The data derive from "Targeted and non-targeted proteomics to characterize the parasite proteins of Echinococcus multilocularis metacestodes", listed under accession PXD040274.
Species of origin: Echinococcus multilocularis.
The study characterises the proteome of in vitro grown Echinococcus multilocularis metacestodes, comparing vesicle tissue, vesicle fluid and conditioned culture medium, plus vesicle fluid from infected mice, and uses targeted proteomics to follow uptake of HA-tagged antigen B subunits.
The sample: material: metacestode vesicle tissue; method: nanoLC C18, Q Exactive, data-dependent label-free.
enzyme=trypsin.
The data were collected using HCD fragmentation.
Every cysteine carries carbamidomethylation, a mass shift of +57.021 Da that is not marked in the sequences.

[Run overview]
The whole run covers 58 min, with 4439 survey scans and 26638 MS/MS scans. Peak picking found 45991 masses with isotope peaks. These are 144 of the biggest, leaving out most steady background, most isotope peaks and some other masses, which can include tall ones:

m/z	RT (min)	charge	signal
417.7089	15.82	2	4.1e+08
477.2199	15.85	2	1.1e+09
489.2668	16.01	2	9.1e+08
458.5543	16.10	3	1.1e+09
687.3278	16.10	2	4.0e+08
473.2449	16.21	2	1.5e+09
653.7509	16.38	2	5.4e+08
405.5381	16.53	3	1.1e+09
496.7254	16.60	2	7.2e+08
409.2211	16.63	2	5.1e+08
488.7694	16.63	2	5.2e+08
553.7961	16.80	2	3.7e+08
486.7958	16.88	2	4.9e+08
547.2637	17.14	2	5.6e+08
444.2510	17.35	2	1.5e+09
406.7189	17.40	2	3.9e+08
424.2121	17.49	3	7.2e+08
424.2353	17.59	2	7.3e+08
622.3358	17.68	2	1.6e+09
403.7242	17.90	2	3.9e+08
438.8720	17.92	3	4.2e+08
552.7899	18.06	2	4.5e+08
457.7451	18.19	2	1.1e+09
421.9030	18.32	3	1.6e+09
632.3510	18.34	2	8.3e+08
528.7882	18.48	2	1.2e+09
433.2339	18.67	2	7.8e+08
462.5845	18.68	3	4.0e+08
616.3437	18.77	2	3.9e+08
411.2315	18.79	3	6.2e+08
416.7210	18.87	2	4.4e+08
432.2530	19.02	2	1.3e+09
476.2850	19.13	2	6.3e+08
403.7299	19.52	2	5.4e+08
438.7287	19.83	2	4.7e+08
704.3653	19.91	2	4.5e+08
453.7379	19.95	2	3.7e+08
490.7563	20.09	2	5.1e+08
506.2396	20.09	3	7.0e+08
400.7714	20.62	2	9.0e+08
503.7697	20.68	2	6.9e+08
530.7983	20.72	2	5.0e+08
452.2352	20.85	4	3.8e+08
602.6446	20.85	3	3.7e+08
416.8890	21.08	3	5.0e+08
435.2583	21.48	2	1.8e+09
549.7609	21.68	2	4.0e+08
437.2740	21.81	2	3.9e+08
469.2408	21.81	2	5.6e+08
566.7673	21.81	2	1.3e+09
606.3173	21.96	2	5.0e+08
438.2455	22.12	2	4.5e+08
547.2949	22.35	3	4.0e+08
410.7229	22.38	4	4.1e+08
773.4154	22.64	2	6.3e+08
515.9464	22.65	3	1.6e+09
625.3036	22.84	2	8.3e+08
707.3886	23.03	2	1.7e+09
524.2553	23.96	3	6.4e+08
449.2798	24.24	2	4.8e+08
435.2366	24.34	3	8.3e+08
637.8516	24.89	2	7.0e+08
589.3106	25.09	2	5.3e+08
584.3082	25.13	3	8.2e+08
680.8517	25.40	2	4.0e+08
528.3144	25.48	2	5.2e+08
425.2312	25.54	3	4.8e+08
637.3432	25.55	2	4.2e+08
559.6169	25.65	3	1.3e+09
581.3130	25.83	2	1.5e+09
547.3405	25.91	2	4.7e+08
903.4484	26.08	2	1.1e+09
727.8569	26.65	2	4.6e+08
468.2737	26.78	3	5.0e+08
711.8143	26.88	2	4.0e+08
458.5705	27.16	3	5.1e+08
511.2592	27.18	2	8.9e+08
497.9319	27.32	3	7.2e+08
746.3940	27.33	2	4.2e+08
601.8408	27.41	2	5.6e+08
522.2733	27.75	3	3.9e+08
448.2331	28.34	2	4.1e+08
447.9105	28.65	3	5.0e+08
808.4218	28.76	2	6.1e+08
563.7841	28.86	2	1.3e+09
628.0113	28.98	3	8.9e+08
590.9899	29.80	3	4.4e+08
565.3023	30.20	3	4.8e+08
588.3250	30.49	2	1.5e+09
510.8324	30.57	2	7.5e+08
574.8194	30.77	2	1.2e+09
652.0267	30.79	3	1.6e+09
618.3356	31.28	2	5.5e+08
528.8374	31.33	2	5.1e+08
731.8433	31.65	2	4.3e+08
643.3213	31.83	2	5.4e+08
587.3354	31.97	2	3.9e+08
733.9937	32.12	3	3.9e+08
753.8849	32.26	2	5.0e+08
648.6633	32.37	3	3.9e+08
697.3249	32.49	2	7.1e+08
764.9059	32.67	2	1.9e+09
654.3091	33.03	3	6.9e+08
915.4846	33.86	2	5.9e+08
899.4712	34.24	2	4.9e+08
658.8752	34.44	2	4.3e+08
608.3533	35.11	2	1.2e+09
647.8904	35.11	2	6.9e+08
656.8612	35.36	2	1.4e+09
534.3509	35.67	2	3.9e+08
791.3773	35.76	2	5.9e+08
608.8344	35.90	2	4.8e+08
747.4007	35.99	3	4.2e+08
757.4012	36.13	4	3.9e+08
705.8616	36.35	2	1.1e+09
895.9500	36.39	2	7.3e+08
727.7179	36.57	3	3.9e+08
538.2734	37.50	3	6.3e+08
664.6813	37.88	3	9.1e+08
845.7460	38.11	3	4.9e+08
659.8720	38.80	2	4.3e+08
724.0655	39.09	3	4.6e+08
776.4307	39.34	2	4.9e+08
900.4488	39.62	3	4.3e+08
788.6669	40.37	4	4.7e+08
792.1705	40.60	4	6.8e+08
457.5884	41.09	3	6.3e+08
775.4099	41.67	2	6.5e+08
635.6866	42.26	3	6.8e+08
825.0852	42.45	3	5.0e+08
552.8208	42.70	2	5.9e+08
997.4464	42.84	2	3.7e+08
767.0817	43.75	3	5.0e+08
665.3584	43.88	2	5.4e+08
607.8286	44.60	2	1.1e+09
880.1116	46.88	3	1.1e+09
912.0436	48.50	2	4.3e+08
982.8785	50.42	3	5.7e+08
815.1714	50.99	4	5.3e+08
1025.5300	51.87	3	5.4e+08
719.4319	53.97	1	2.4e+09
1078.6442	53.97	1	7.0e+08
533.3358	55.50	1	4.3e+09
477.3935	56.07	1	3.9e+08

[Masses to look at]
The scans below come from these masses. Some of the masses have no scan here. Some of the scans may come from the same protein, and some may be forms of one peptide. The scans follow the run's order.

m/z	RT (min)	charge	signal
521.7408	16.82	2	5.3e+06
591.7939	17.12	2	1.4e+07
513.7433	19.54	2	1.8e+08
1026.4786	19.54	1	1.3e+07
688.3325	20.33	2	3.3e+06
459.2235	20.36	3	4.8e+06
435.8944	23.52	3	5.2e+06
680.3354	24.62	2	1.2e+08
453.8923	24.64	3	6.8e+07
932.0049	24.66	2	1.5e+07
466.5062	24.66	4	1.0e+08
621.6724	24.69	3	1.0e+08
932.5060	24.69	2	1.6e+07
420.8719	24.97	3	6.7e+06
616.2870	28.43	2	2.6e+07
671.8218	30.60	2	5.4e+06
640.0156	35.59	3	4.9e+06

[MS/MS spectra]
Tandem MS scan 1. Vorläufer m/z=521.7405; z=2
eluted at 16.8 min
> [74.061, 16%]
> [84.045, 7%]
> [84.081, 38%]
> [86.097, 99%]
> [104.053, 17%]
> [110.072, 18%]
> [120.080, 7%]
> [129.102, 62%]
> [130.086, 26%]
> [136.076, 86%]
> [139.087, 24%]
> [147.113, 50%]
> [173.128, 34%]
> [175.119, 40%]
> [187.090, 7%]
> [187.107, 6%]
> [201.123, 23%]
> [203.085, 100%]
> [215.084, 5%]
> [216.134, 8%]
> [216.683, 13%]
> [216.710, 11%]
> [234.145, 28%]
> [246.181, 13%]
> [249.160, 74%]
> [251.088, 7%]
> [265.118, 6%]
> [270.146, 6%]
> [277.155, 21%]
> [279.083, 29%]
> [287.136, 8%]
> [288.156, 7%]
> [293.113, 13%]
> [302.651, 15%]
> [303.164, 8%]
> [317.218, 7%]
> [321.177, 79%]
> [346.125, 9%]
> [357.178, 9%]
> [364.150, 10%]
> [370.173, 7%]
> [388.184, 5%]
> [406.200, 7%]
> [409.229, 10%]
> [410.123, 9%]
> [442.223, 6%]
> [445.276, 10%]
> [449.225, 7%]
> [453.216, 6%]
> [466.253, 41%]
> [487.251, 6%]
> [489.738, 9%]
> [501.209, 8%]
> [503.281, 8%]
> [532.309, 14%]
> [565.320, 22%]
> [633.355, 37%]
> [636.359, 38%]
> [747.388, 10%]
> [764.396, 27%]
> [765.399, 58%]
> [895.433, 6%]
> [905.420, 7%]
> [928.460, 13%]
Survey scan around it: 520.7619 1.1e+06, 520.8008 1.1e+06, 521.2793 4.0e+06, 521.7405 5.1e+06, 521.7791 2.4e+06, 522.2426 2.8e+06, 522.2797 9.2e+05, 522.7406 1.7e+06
Putative peptide: M(+15.99)MMTSGAAVK [90%]; else MM(+15.99)MTSGAAVK [10%]
The site of the modification is ambiguous.
Source protein: ADP/ATP translocase (A0A068Y8Z3)
Peak identities, taking the likeliest candidate: immonium T (74.061) | immonium K-NH3 (84.081) | immonium M (104.053) | y1-H2O (129.102) | y1-NH3 (130.086) | y1 (147.113) | b2-CH4SO (215.084) | y2 (246.181) | a2 (251.088) | b2 (279.083) | y3 (317.218) | b3-CH4SO (346.125) | b3 (410.123) | y5 (445.276) | precursor-CH4SO^2 (489.738) | y6 (532.309) | y7 (633.355) | y8 (764.396) | y9 (895.433)

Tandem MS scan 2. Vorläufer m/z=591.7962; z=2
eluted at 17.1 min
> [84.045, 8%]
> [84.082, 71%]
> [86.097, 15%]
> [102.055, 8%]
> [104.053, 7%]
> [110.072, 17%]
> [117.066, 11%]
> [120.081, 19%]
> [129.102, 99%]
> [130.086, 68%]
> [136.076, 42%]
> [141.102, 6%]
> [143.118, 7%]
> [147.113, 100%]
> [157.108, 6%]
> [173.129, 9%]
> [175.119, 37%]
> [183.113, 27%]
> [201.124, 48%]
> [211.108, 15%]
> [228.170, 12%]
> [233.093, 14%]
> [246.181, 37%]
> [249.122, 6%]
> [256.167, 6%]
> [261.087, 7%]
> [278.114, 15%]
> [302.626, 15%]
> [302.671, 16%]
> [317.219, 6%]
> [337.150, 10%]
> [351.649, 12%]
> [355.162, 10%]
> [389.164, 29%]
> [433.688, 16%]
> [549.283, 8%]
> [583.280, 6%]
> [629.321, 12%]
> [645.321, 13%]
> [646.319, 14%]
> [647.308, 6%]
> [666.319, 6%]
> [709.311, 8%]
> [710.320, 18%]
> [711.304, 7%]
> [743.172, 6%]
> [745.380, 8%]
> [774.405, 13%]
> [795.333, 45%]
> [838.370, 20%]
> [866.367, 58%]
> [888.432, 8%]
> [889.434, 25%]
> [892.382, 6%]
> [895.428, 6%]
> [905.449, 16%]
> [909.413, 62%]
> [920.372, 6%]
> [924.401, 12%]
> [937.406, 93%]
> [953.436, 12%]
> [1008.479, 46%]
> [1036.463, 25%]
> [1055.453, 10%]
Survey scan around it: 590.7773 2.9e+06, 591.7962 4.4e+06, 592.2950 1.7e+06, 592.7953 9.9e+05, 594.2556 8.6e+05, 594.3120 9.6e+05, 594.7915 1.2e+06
Relative to scan 1, this peptide measures about 140.11 Da heavier. Shared peaks include that scan's y1, y2 and y3.
Putative peptide: RMMMTSGAAVK [99%]
Source protein: ADP/ATP translocase (A0A068Y8Z3)
Peak identities: immonium K-NH3 (84.082) | immonium M (104.053) | y1-H2O (129.102) | y1-NH3 (130.086) | y1 (147.113) | y2-H2O (228.170) | y2 (246.181) | y3 (317.219) | b7-H2O^2 (389.164) | b8^2 (433.688) | precursor-NH3^2 (583.280) | b7 (795.333) | a8 (838.370) | b8 (866.367) | a9 (909.413) | b9-NH3 (920.372) | b9 (937.406)

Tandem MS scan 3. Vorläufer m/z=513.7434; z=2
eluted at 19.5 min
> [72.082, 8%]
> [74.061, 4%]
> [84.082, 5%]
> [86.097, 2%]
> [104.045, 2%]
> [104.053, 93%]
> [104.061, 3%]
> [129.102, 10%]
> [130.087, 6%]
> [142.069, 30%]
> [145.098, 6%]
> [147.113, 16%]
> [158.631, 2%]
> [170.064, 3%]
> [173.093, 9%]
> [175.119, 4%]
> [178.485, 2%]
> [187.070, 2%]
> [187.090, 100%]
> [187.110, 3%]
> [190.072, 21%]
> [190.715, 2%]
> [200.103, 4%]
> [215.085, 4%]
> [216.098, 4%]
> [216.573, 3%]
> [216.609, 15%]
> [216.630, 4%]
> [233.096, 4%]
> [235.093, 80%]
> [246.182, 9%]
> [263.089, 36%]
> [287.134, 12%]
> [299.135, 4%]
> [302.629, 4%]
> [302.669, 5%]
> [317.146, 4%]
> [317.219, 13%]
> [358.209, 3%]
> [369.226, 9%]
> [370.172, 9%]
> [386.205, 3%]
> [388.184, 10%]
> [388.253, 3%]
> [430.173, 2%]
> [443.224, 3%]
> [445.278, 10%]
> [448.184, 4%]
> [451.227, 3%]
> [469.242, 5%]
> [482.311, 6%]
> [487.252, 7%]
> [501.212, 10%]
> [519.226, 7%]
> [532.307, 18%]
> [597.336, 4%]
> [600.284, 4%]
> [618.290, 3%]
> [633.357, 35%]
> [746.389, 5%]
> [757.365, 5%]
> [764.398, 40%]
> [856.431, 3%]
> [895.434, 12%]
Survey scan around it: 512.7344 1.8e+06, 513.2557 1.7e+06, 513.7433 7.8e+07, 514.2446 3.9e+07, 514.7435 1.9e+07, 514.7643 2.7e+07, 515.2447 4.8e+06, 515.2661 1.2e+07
Relative to scan 1, the neutral mass is about 15.99 Da lighter. Shared peaks include scan 1's y1, y2, y3, y5, y6, y7, y8 and y9. Moved by the same mass: scan 1's b2 to 263.089.
Putative peptide: MMMTSGAAVK [99%]
Source protein: ADP/ATP translocase (A0A068Y8Z3)
Peak identities: immonium V (72.082) | immonium T (74.061) | immonium K-NH3 (84.082) | immonium M (104.053) | y1-H2O (129.102) | y1-NH3 (130.087) | y1 (147.113) | int(GAA) (200.103) | int(MT-H2O) (215.085) | int(SGA) (216.098) | int(MT) (233.096) | a2 (235.093) | y2 (246.182) | b2 (263.089) | int(SGAA) (287.134) | int(TSGA) (317.146) | y3 (317.219) | y4 (388.253) | y5 (445.278) | y6 (532.307) | y7 (633.357) | y8-H2O (746.389) | y8 (764.398) | y9 (895.434)

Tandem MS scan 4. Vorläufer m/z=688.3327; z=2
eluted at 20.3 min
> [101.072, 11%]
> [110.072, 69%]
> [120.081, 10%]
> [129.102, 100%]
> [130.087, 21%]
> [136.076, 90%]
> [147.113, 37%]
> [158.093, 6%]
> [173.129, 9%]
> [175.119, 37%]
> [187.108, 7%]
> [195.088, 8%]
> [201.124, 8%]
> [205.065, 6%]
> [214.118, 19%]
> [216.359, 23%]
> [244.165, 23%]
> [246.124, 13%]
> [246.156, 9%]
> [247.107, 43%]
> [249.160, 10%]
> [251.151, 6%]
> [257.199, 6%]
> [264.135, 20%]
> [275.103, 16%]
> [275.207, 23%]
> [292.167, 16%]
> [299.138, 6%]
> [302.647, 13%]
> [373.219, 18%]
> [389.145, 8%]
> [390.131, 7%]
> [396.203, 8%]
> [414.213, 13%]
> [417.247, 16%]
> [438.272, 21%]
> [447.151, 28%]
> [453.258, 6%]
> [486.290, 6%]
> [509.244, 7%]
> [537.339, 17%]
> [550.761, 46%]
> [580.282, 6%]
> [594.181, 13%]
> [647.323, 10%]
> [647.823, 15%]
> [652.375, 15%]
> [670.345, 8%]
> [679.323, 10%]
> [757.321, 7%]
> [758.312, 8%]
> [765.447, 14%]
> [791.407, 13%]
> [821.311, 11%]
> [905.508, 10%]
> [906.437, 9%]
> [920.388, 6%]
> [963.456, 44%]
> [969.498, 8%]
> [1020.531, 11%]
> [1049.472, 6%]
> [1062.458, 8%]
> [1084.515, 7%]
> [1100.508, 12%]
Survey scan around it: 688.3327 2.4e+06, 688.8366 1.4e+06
Putative peptide: QYDGM(+15.99)IDVYKK [99%]
Source protein: ADP/ATP translocase (A0A068Y8Z3)
Peak identities: a1 (101.072) | y1-H2O (129.102) | y1-NH3 (130.087) | immonium Y (136.076) | y1 (147.113) | y2-H2O (257.199) | a2 (264.135) | b2-NH3 (275.103) | y2 (275.207) | b3-H2O (389.145) | b3-NH3 (390.131) | y3 (438.272) | b4-NH3 (447.151) | y4 (537.339) | b5-NH3 (594.181) | y5 (652.375) | precursor-H2O^2 (679.323) | y6 (765.447) | b7-H2O (821.311) | y8-CH4SO (905.508) | b8-H2O (920.388) | y8 (969.498) | y9-CH4SO (1020.531) | y9 (1084.515)
Further peaks fit a co-eluting peptide: YLHGDMKDLER, charge 2, m/z 688.83; its peaks: y1 (175.119) | b3 (414.213) | y3 (417.247) | y6 (791.407) | y7 (906.437) | y8 (963.456) | y9 (1100.508)

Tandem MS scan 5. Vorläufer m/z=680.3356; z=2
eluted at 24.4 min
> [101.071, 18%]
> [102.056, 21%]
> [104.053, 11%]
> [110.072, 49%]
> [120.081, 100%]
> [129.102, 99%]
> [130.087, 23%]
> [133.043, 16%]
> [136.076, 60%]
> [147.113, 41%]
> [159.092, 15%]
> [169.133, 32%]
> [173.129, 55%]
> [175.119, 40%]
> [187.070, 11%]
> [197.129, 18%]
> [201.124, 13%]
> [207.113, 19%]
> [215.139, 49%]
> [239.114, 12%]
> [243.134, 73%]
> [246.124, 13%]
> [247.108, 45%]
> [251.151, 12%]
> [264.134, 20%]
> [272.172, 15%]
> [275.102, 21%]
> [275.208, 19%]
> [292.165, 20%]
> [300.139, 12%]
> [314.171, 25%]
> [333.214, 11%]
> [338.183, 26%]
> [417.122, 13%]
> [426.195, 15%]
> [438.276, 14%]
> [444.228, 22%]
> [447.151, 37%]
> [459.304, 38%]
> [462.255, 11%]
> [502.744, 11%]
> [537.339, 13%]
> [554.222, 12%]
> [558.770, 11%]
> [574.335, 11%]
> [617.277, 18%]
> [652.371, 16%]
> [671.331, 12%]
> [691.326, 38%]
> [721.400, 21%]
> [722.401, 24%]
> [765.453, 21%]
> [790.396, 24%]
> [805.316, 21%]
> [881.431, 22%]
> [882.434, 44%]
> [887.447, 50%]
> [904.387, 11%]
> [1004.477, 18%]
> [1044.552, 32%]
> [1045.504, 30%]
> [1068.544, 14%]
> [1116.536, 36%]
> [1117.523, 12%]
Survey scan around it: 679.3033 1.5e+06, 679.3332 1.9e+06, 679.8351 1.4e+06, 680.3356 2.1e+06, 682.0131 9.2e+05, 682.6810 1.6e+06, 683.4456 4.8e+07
Compared with scan 4, the neutral mass is about 15.99 Da lighter. Recurring here: scan 4's y1, y2, y3, y4, y5 and y6. Moved by the same mass: that scan's y9 to 1068.544.
Putative peptide: QYDGMIDVYKK [99%]
Source protein: ADP/ATP translocase (A0A068Y8Z3)
Peak identities: a1 (101.071) | immonium M (104.053) | y1-H2O (129.102) | y1-NH3 (130.087) | immonium Y (136.076) | y1 (147.113) | a2 (264.134) | b2-NH3 (275.102) | y2 (275.208) | y3 (438.276) | b4-NH3 (447.151) | y4 (537.339) | y5 (652.371) | precursor-H2O^2 (671.331) | y6 (765.453) | b7-H2O (805.316) | b8-H2O (904.387) | y9 (1068.544)
Further peaks fit a co-eluting peptide: TVHIHTEGEFPVNDESVK, charge 3, m/z 680.00; its peaks: b2 (201.124) | y3 (333.214) | b3 (338.183) | y4 (462.255) | y6 (691.326) | y7 (790.396) | y8 (887.447) | b9 (1004.477)

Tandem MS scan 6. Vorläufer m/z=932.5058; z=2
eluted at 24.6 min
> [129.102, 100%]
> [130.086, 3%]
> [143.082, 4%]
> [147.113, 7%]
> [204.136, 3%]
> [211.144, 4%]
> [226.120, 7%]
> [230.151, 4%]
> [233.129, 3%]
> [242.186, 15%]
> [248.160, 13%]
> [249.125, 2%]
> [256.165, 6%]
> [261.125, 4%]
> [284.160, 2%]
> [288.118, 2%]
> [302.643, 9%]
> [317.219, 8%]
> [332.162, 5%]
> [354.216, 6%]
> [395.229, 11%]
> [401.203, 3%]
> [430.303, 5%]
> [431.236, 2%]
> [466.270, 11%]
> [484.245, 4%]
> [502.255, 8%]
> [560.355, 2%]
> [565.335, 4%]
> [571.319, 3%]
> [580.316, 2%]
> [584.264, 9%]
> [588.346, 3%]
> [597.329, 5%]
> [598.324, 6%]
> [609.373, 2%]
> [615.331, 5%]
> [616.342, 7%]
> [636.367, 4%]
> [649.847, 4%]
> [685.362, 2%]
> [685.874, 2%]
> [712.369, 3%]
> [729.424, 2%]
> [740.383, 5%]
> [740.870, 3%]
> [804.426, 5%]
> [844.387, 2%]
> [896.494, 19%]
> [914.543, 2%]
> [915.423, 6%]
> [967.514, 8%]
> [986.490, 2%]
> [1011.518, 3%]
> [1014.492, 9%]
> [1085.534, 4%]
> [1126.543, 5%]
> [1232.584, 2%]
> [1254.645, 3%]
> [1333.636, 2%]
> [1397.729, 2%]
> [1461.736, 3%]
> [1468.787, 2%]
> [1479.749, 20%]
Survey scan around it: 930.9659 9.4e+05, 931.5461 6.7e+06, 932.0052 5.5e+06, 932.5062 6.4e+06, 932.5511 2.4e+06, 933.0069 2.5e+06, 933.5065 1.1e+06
Putative peptide: AAIKPQKDDPYAVAFTK at M+1 [99%]
Source protein: ADP/ATP translocase (A0A068Y8Z3)
Peak identities: y1-H2O (129.102) | y1-NH3 (130.086) | b2 (143.082) | y1 (147.113) | y2-H2O (230.151) | y2 (248.160) | b3 (256.165) | int(PYA) (332.162) | int(KPQ) (354.216) | y3 (395.229) | y4 (466.270) | y5 (565.335) | int(PQKDD) (584.264) | b6 (609.373) | y6 (636.367) | b12^2 (649.847) | y13^2 (740.383) | y14^2 (804.426) | y8 (896.494) | b9 (967.514) | y9 (1011.518) | y10 (1126.543) | y11 (1254.645) | b13 (1397.729) | y13-H2O (1461.736) | b14 (1468.787) | y13 (1479.749)

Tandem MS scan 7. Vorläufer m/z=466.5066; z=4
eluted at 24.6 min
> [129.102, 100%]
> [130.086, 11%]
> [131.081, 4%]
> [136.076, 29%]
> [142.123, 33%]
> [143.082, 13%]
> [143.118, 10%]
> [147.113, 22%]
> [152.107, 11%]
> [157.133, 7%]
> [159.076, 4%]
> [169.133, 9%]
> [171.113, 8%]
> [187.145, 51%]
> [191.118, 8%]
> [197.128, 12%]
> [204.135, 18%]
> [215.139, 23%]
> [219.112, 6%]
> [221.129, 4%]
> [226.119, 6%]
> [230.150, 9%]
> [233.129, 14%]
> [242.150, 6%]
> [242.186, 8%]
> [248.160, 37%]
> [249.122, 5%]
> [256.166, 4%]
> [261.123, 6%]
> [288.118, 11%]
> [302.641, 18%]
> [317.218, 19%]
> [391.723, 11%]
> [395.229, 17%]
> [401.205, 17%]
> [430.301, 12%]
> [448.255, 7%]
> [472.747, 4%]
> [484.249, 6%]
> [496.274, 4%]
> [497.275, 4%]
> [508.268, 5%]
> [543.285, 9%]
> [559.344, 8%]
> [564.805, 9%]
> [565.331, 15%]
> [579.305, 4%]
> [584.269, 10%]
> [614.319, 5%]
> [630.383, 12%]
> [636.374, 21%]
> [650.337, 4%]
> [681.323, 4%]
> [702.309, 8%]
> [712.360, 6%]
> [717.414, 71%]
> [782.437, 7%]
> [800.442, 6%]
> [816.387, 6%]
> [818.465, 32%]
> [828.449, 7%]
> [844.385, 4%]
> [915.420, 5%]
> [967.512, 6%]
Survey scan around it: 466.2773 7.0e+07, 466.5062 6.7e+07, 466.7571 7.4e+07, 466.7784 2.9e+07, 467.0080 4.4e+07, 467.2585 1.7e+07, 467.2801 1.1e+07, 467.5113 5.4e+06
Putative peptide: AAIKPQKDDPYAVAFTK [99%]
Source protein: ADP/ATP translocase (A0A068Y8Z3)
Peak identities: y1-H2O (129.102) | y1-NH3 (130.086) | immonium Y (136.076) | b2 (143.082) | y1 (147.113) | y2-H2O (230.150) | int(AVA) (242.150) | y2 (248.160) | b3 (256.166) | y3 (395.229) | y4-H2O (448.255) | y5 (565.331) | int(PQKDD) (584.269) | b11^2 (614.319) | y6 (636.374) | int(PQKDDP) (681.323) | b9 (967.512)
Further peaks fit a co-eluting peptide: LTSAELLGK, charge 2, m/z 466.28; its peaks: y2 (204.135) | b2 (215.139) | y3 (317.218) | y4 (430.301) | y5 (559.344) | y6 (630.383) | y7 (717.414) | y8 (818.465)

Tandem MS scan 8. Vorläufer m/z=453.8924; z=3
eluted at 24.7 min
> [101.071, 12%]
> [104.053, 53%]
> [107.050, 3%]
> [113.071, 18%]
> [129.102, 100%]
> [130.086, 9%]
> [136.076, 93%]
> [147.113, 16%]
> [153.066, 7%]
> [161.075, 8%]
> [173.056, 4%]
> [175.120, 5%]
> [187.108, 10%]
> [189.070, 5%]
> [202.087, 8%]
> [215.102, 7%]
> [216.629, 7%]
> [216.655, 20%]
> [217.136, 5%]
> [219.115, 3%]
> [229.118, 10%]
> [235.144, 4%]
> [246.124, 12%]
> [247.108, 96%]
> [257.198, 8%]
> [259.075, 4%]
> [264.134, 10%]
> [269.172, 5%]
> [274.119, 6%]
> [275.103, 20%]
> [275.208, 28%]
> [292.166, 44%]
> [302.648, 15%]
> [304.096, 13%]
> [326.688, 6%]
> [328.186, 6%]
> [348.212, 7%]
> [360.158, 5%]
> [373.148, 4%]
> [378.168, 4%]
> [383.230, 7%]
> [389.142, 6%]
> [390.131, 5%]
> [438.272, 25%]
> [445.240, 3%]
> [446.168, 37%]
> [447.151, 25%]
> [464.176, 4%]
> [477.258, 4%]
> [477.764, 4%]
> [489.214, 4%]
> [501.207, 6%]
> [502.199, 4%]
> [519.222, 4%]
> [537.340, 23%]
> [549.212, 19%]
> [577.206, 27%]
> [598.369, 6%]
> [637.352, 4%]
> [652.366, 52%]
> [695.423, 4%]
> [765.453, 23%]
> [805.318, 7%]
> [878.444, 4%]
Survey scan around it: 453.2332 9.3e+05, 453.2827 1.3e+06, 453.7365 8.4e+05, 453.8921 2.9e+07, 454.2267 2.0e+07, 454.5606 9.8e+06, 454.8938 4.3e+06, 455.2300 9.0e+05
Same neutral mass as scan 5, at another charge and at about the same time. Shared peaks include scan 5's y1, y2, y3, y4, y5 and y6.
Putative peptide: QYDGMIDVYKK [99%]
Source protein: ADP/ATP translocase (A0A068Y8Z3)
Peak identities: a1 (101.071) | immonium M (104.053) | y1-H2O (129.102) | y1-NH3 (130.086) | immonium Y (136.076) | y1 (147.113) | int(GM-CO) (161.075) | int(DG) (173.056) | int(DV-CO) (187.108) | int(GM) (189.070) | int(DV) (215.102) | int(ID) (229.118) | y2-H2O (257.198) | a2 (264.134) | y4^2 (269.172) | b2-H2O (274.119) | b2-NH3 (275.103) | y2 (275.208) | int(YK) (292.166) | int(DGM) (304.096) | y5^2 (326.688) | int(IDV) (328.186) | int(MID) (360.158) | int(DVY) (378.168) | y6^2 (383.230) | b3-H2O (389.142) | b3-NH3 (390.131) | y3 (438.272) | b4-H2O (446.168) | b4-NH3 (447.151) | b4 (464.176) | y8^2 (477.258) | y8^2 M+1 (477.764) | y4 (537.340) | b5-H2O (577.206) | y5 (652.366) | y6 (765.453) | b7-H2O (805.318)

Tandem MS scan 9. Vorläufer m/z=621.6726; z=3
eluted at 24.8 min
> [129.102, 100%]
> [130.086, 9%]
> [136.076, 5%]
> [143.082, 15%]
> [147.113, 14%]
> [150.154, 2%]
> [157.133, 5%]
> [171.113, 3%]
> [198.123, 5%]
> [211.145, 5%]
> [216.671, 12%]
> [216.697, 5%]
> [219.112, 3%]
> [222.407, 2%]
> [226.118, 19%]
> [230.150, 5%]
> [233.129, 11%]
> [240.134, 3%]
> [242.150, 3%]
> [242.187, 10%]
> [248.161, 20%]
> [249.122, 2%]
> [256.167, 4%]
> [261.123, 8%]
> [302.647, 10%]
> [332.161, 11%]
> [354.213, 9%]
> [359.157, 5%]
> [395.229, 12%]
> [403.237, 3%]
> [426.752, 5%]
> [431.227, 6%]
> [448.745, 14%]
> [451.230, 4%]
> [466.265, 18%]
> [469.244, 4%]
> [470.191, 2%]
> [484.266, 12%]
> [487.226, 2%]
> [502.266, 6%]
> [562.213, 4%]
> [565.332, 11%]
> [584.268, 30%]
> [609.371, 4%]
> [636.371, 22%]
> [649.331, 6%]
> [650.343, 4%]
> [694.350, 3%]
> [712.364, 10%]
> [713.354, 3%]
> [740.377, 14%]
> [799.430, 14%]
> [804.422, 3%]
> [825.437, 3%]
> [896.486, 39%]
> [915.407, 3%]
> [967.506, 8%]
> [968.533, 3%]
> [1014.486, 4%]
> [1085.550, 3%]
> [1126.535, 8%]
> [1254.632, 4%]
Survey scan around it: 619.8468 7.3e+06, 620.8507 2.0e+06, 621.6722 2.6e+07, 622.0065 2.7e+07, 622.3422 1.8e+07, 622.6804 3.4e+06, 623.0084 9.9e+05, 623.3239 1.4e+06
Same neutral mass as scan 7, in a different charge state and at about the same time. Recurring here: that scan's b2, b3, b9, y1, y2, y3, y5 and y6.
Putative peptide: AAIKPQKDDPYAVAFTK [99%]
Source protein: ADP/ATP translocase (A0A068Y8Z3)
Peak identities: y1-H2O (129.102) | y1-NH3 (130.086) | immonium Y (136.076) | b2 (143.082) | y1 (147.113) | int(AV) (171.113) | int(PQ-CO) (198.123) | int(AF) (219.112) | int(PQ) (226.118) | y2-H2O (230.150) | int(PY-CO) (233.129) | int(AVA) (242.150) | int(IK) (242.187) | y2 (248.161) | int(FT) (249.122) | b3 (256.167) | int(PY) (261.123) | int(PYA) (332.161) | int(KPQ) (354.213) | int(KDD) (359.157) | y3 (395.229) | b8^2 (426.752) | int(PYAV) (431.227) | y8^2 (448.745) | y4 (466.265) | int(PQKD) (469.244) | b9^2 (484.266) | int(PYAVA) (502.266) | y5 (565.332) | int(PQKDD) (584.268) | b6 (609.371) | y6 (636.371) | int(PYAVAF) (649.331) | y13^2 (740.377) | y7 (799.430) | y14^2 (804.422) | y8 (896.486) | b9 (967.506) | y10 (1126.535) | y11 (1254.632)

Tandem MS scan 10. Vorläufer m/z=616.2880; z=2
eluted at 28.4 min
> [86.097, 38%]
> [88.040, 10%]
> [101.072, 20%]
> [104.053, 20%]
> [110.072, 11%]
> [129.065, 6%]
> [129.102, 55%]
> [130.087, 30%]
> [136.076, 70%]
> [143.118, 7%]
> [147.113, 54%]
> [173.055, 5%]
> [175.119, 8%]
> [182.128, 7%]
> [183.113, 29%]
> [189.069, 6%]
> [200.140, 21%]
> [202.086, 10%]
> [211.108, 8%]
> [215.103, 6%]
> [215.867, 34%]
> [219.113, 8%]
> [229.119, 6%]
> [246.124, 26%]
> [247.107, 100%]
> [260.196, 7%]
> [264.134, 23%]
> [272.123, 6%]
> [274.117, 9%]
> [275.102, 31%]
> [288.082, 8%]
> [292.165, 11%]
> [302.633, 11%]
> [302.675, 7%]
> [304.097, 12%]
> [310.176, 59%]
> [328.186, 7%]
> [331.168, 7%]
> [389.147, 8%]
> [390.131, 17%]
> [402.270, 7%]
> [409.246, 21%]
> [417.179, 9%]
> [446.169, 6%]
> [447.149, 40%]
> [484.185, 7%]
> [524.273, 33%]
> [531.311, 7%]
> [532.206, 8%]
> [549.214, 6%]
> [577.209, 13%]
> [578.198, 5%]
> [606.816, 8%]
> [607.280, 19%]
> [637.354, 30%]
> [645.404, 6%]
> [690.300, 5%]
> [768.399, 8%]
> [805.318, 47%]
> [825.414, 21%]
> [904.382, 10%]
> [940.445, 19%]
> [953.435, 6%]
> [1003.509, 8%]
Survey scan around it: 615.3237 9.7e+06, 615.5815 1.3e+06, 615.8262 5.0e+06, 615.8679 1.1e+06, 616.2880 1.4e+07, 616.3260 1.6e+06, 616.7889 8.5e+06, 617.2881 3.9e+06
Against scan 8, this peptide measures about 128.09 Da lighter. Recurring here: scan 8's y1. Shifted by that mass: scan 8's y3 to 310.176 (y2 here), y4 to 409.246 (y3 here), y5 to 524.273 (y4 here), y6 to 637.354 (y5 here).
Putative peptide: QYDGMIDVYK [99%]
Source protein: ADP/ATP translocase (A0A068Y8Z3)
Peak identities: immonium L/I (86.097) | immonium D (88.040) | a1 (101.072) | immonium M (104.053) | y1-H2O (129.102) | y1-NH3 (130.087) | immonium Y (136.076) | y1 (147.113) | int(DG) (173.055) | int(GM) (189.069) | int(DV) (215.103) | int(ID) (229.119) | a2 (264.134) | b2-H2O (274.117) | b2-NH3 (275.102) | y2-H2O (292.165) | int(DGM) (304.097) | y2 (310.176) | int(IDV) (328.186) | b3-H2O (389.147) | b3-NH3 (390.131) | y3 (409.246) | int(DGMI) (417.179) | b4-H2O (446.169) | b4-NH3 (447.149) | y4 (524.273) | b5-H2O (577.209) | b5-NH3 (578.198) | precursor-H2O^2 (607.280) | y5 (637.354) | b6-H2O (690.300) | y6 (768.399) | b7-H2O (805.318) | y7 (825.414) | b8-H2O (904.382) | y8 (940.445)

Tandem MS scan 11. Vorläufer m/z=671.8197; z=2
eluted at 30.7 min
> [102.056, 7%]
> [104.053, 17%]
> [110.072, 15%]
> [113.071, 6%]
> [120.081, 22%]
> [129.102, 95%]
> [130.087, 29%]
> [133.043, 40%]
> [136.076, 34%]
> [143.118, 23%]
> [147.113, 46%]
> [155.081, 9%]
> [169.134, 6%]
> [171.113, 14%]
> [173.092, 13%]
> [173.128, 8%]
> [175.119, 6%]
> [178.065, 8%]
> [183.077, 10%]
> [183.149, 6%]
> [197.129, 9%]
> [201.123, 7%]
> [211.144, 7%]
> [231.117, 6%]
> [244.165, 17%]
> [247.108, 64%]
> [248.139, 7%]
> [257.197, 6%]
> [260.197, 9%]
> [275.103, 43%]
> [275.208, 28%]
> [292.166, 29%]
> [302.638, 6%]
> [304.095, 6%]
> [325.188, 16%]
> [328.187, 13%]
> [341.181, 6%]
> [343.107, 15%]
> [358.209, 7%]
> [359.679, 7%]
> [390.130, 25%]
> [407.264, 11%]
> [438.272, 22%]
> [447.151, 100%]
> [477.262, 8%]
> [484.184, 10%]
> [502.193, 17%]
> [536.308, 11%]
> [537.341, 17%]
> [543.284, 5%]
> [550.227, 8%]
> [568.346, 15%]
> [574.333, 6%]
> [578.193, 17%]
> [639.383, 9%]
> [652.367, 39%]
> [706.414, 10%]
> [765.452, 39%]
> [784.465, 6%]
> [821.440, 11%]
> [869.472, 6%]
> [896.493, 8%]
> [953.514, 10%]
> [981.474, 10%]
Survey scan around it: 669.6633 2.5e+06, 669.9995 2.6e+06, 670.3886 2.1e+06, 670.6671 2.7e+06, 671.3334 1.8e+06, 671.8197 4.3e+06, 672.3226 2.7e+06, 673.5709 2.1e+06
Compared with scan 8, the neutral mass is about 17.03 Da lighter. Shared peaks include that scan's y1, y2, y3, y4, y5, y6 and y8^2. Shifted by that mass: scan 8's b4 to 447.151.
Putative peptide: (-17.03)-QYDGMIDVYKK [99%]
Source protein: ADP/ATP translocase (A0A068Y8Z3)
Peak identities: immonium M (104.053) | y1-H2O (129.102) | y1-NH3 (130.087) | immonium Y (136.076) | y1 (147.113) | a2 (247.108) | y2-H2O (257.197) | b2 (275.103) | y2 (275.208) | int(YK) (292.166) | int(DGM) (304.095) | int(IDV) (328.187) | b3 (390.130) | y3 (438.272) | b4 (447.151) | y8^2 (477.262) | y4 (537.341) | b5 (578.193) | y5 (652.367) | y6 (765.452) | y7 (896.493) | y8 (953.514)

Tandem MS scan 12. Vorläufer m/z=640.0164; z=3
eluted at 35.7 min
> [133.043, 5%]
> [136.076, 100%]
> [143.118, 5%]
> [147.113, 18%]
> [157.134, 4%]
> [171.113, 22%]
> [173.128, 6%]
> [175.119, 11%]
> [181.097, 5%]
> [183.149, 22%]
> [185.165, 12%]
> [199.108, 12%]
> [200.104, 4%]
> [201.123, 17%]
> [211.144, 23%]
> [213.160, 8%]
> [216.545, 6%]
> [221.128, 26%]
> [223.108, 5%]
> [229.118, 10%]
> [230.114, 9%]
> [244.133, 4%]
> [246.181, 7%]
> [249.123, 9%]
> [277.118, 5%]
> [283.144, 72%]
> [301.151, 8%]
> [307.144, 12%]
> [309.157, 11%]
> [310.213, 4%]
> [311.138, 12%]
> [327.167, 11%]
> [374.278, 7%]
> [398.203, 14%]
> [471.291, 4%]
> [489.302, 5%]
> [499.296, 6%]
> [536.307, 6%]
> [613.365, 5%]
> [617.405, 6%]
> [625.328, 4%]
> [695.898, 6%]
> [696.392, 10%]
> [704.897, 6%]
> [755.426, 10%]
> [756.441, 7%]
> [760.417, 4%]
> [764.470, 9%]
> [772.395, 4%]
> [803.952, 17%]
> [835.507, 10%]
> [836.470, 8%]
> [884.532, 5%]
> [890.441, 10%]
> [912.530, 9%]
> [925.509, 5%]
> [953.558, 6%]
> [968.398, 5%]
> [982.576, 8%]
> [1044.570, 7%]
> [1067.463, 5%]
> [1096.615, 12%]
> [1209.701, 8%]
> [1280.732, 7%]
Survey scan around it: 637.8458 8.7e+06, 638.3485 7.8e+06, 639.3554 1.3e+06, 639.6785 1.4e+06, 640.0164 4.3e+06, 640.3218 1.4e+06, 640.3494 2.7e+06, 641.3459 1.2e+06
Putative peptide: YFPTQALNFAFKDKVK at M+1 [99%]
Source protein: ADP/ATP translocase (A0A068Y8Z3)
Peak identities: immonium Y (136.076) | y1 (147.113) | int(PT-CO) (171.113) | int(PT-H2O) (181.097) | int(PT) (199.108) | int(QA) (200.104) | int(TQ) (230.114) | y2 (246.181) | a2 (283.144) | int(TQA) (301.151) | int(PTQ-H2O) (309.157) | b2 (311.138) | int(PTQ) (327.167) | y3 (374.278) | int(PTQA) (398.203) | y4-H2O (471.291) | y4 (489.302) | y14^3 (536.307) | y5 (617.405) | int(PTQALN) (625.328) | y12-H2O^2 (695.898) | y12-NH3^2 (696.392) | y12^2 (704.897) | y13^2 (755.426) | y6 (764.470) | b13^2 (772.395) | y14^2 (803.952) | y7 (835.507) | y8 (982.576) | y9 (1096.615) | y10 (1209.701) | y11 (1280.732)

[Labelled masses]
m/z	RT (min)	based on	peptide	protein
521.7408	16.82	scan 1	M(+15.99)MMTSGAAVK (site uncertain)	ADP/ATP translocase (A0A068Y8Z3)
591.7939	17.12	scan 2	RMMMTSGAAVK	ADP/ATP translocase (A0A068Y8Z3)
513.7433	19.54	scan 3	MMMTSGAAVK	ADP/ATP translocase (A0A068Y8Z3)
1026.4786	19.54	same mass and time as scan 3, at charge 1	MMMTSGAAVK	ADP/ATP translocase (A0A068Y8Z3)
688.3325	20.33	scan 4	QYDGM(+15.99)IDVYKK	ADP/ATP translocase (A0A068Y8Z3)
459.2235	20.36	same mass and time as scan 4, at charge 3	QYDGM(+15.99)IDVYKK	ADP/ATP translocase (A0A068Y8Z3)
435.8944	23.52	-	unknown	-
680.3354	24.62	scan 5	QYDGMIDVYKK	ADP/ATP translocase (A0A068Y8Z3)
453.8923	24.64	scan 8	QYDGMIDVYKK	ADP/ATP translocase (A0A068Y8Z3)
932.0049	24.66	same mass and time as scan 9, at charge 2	AAIKPQKDDPYAVAFTK	ADP/ATP translocase (A0A068Y8Z3)
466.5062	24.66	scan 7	AAIKPQKDDPYAVAFTK	ADP/ATP translocase (A0A068Y8Z3)
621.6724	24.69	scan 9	AAIKPQKDDPYAVAFTK	ADP/ATP translocase (A0A068Y8Z3)
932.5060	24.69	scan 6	AAIKPQKDDPYAVAFTK at M+1	ADP/ATP translocase (A0A068Y8Z3)
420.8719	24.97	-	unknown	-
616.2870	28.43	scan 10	QYDGMIDVYK	ADP/ATP translocase (A0A068Y8Z3)
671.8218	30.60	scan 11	(-17.03)-QYDGMIDVYKK	ADP/ATP translocase (A0A068Y8Z3)
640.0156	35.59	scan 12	YFPTQALNFAFKDKVK at M+1	ADP/ATP translocase (A0A068Y8Z3)

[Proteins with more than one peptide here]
- Scans 1, 2, 3, 4, 5, 6, 7, 8, 9, 10, 11 and 12: 6 peptides of ADP/ATP translocase (A0A068Y8Z3). These scans cover residues 121-153, 193-203 and 276-286 of its 344 residues.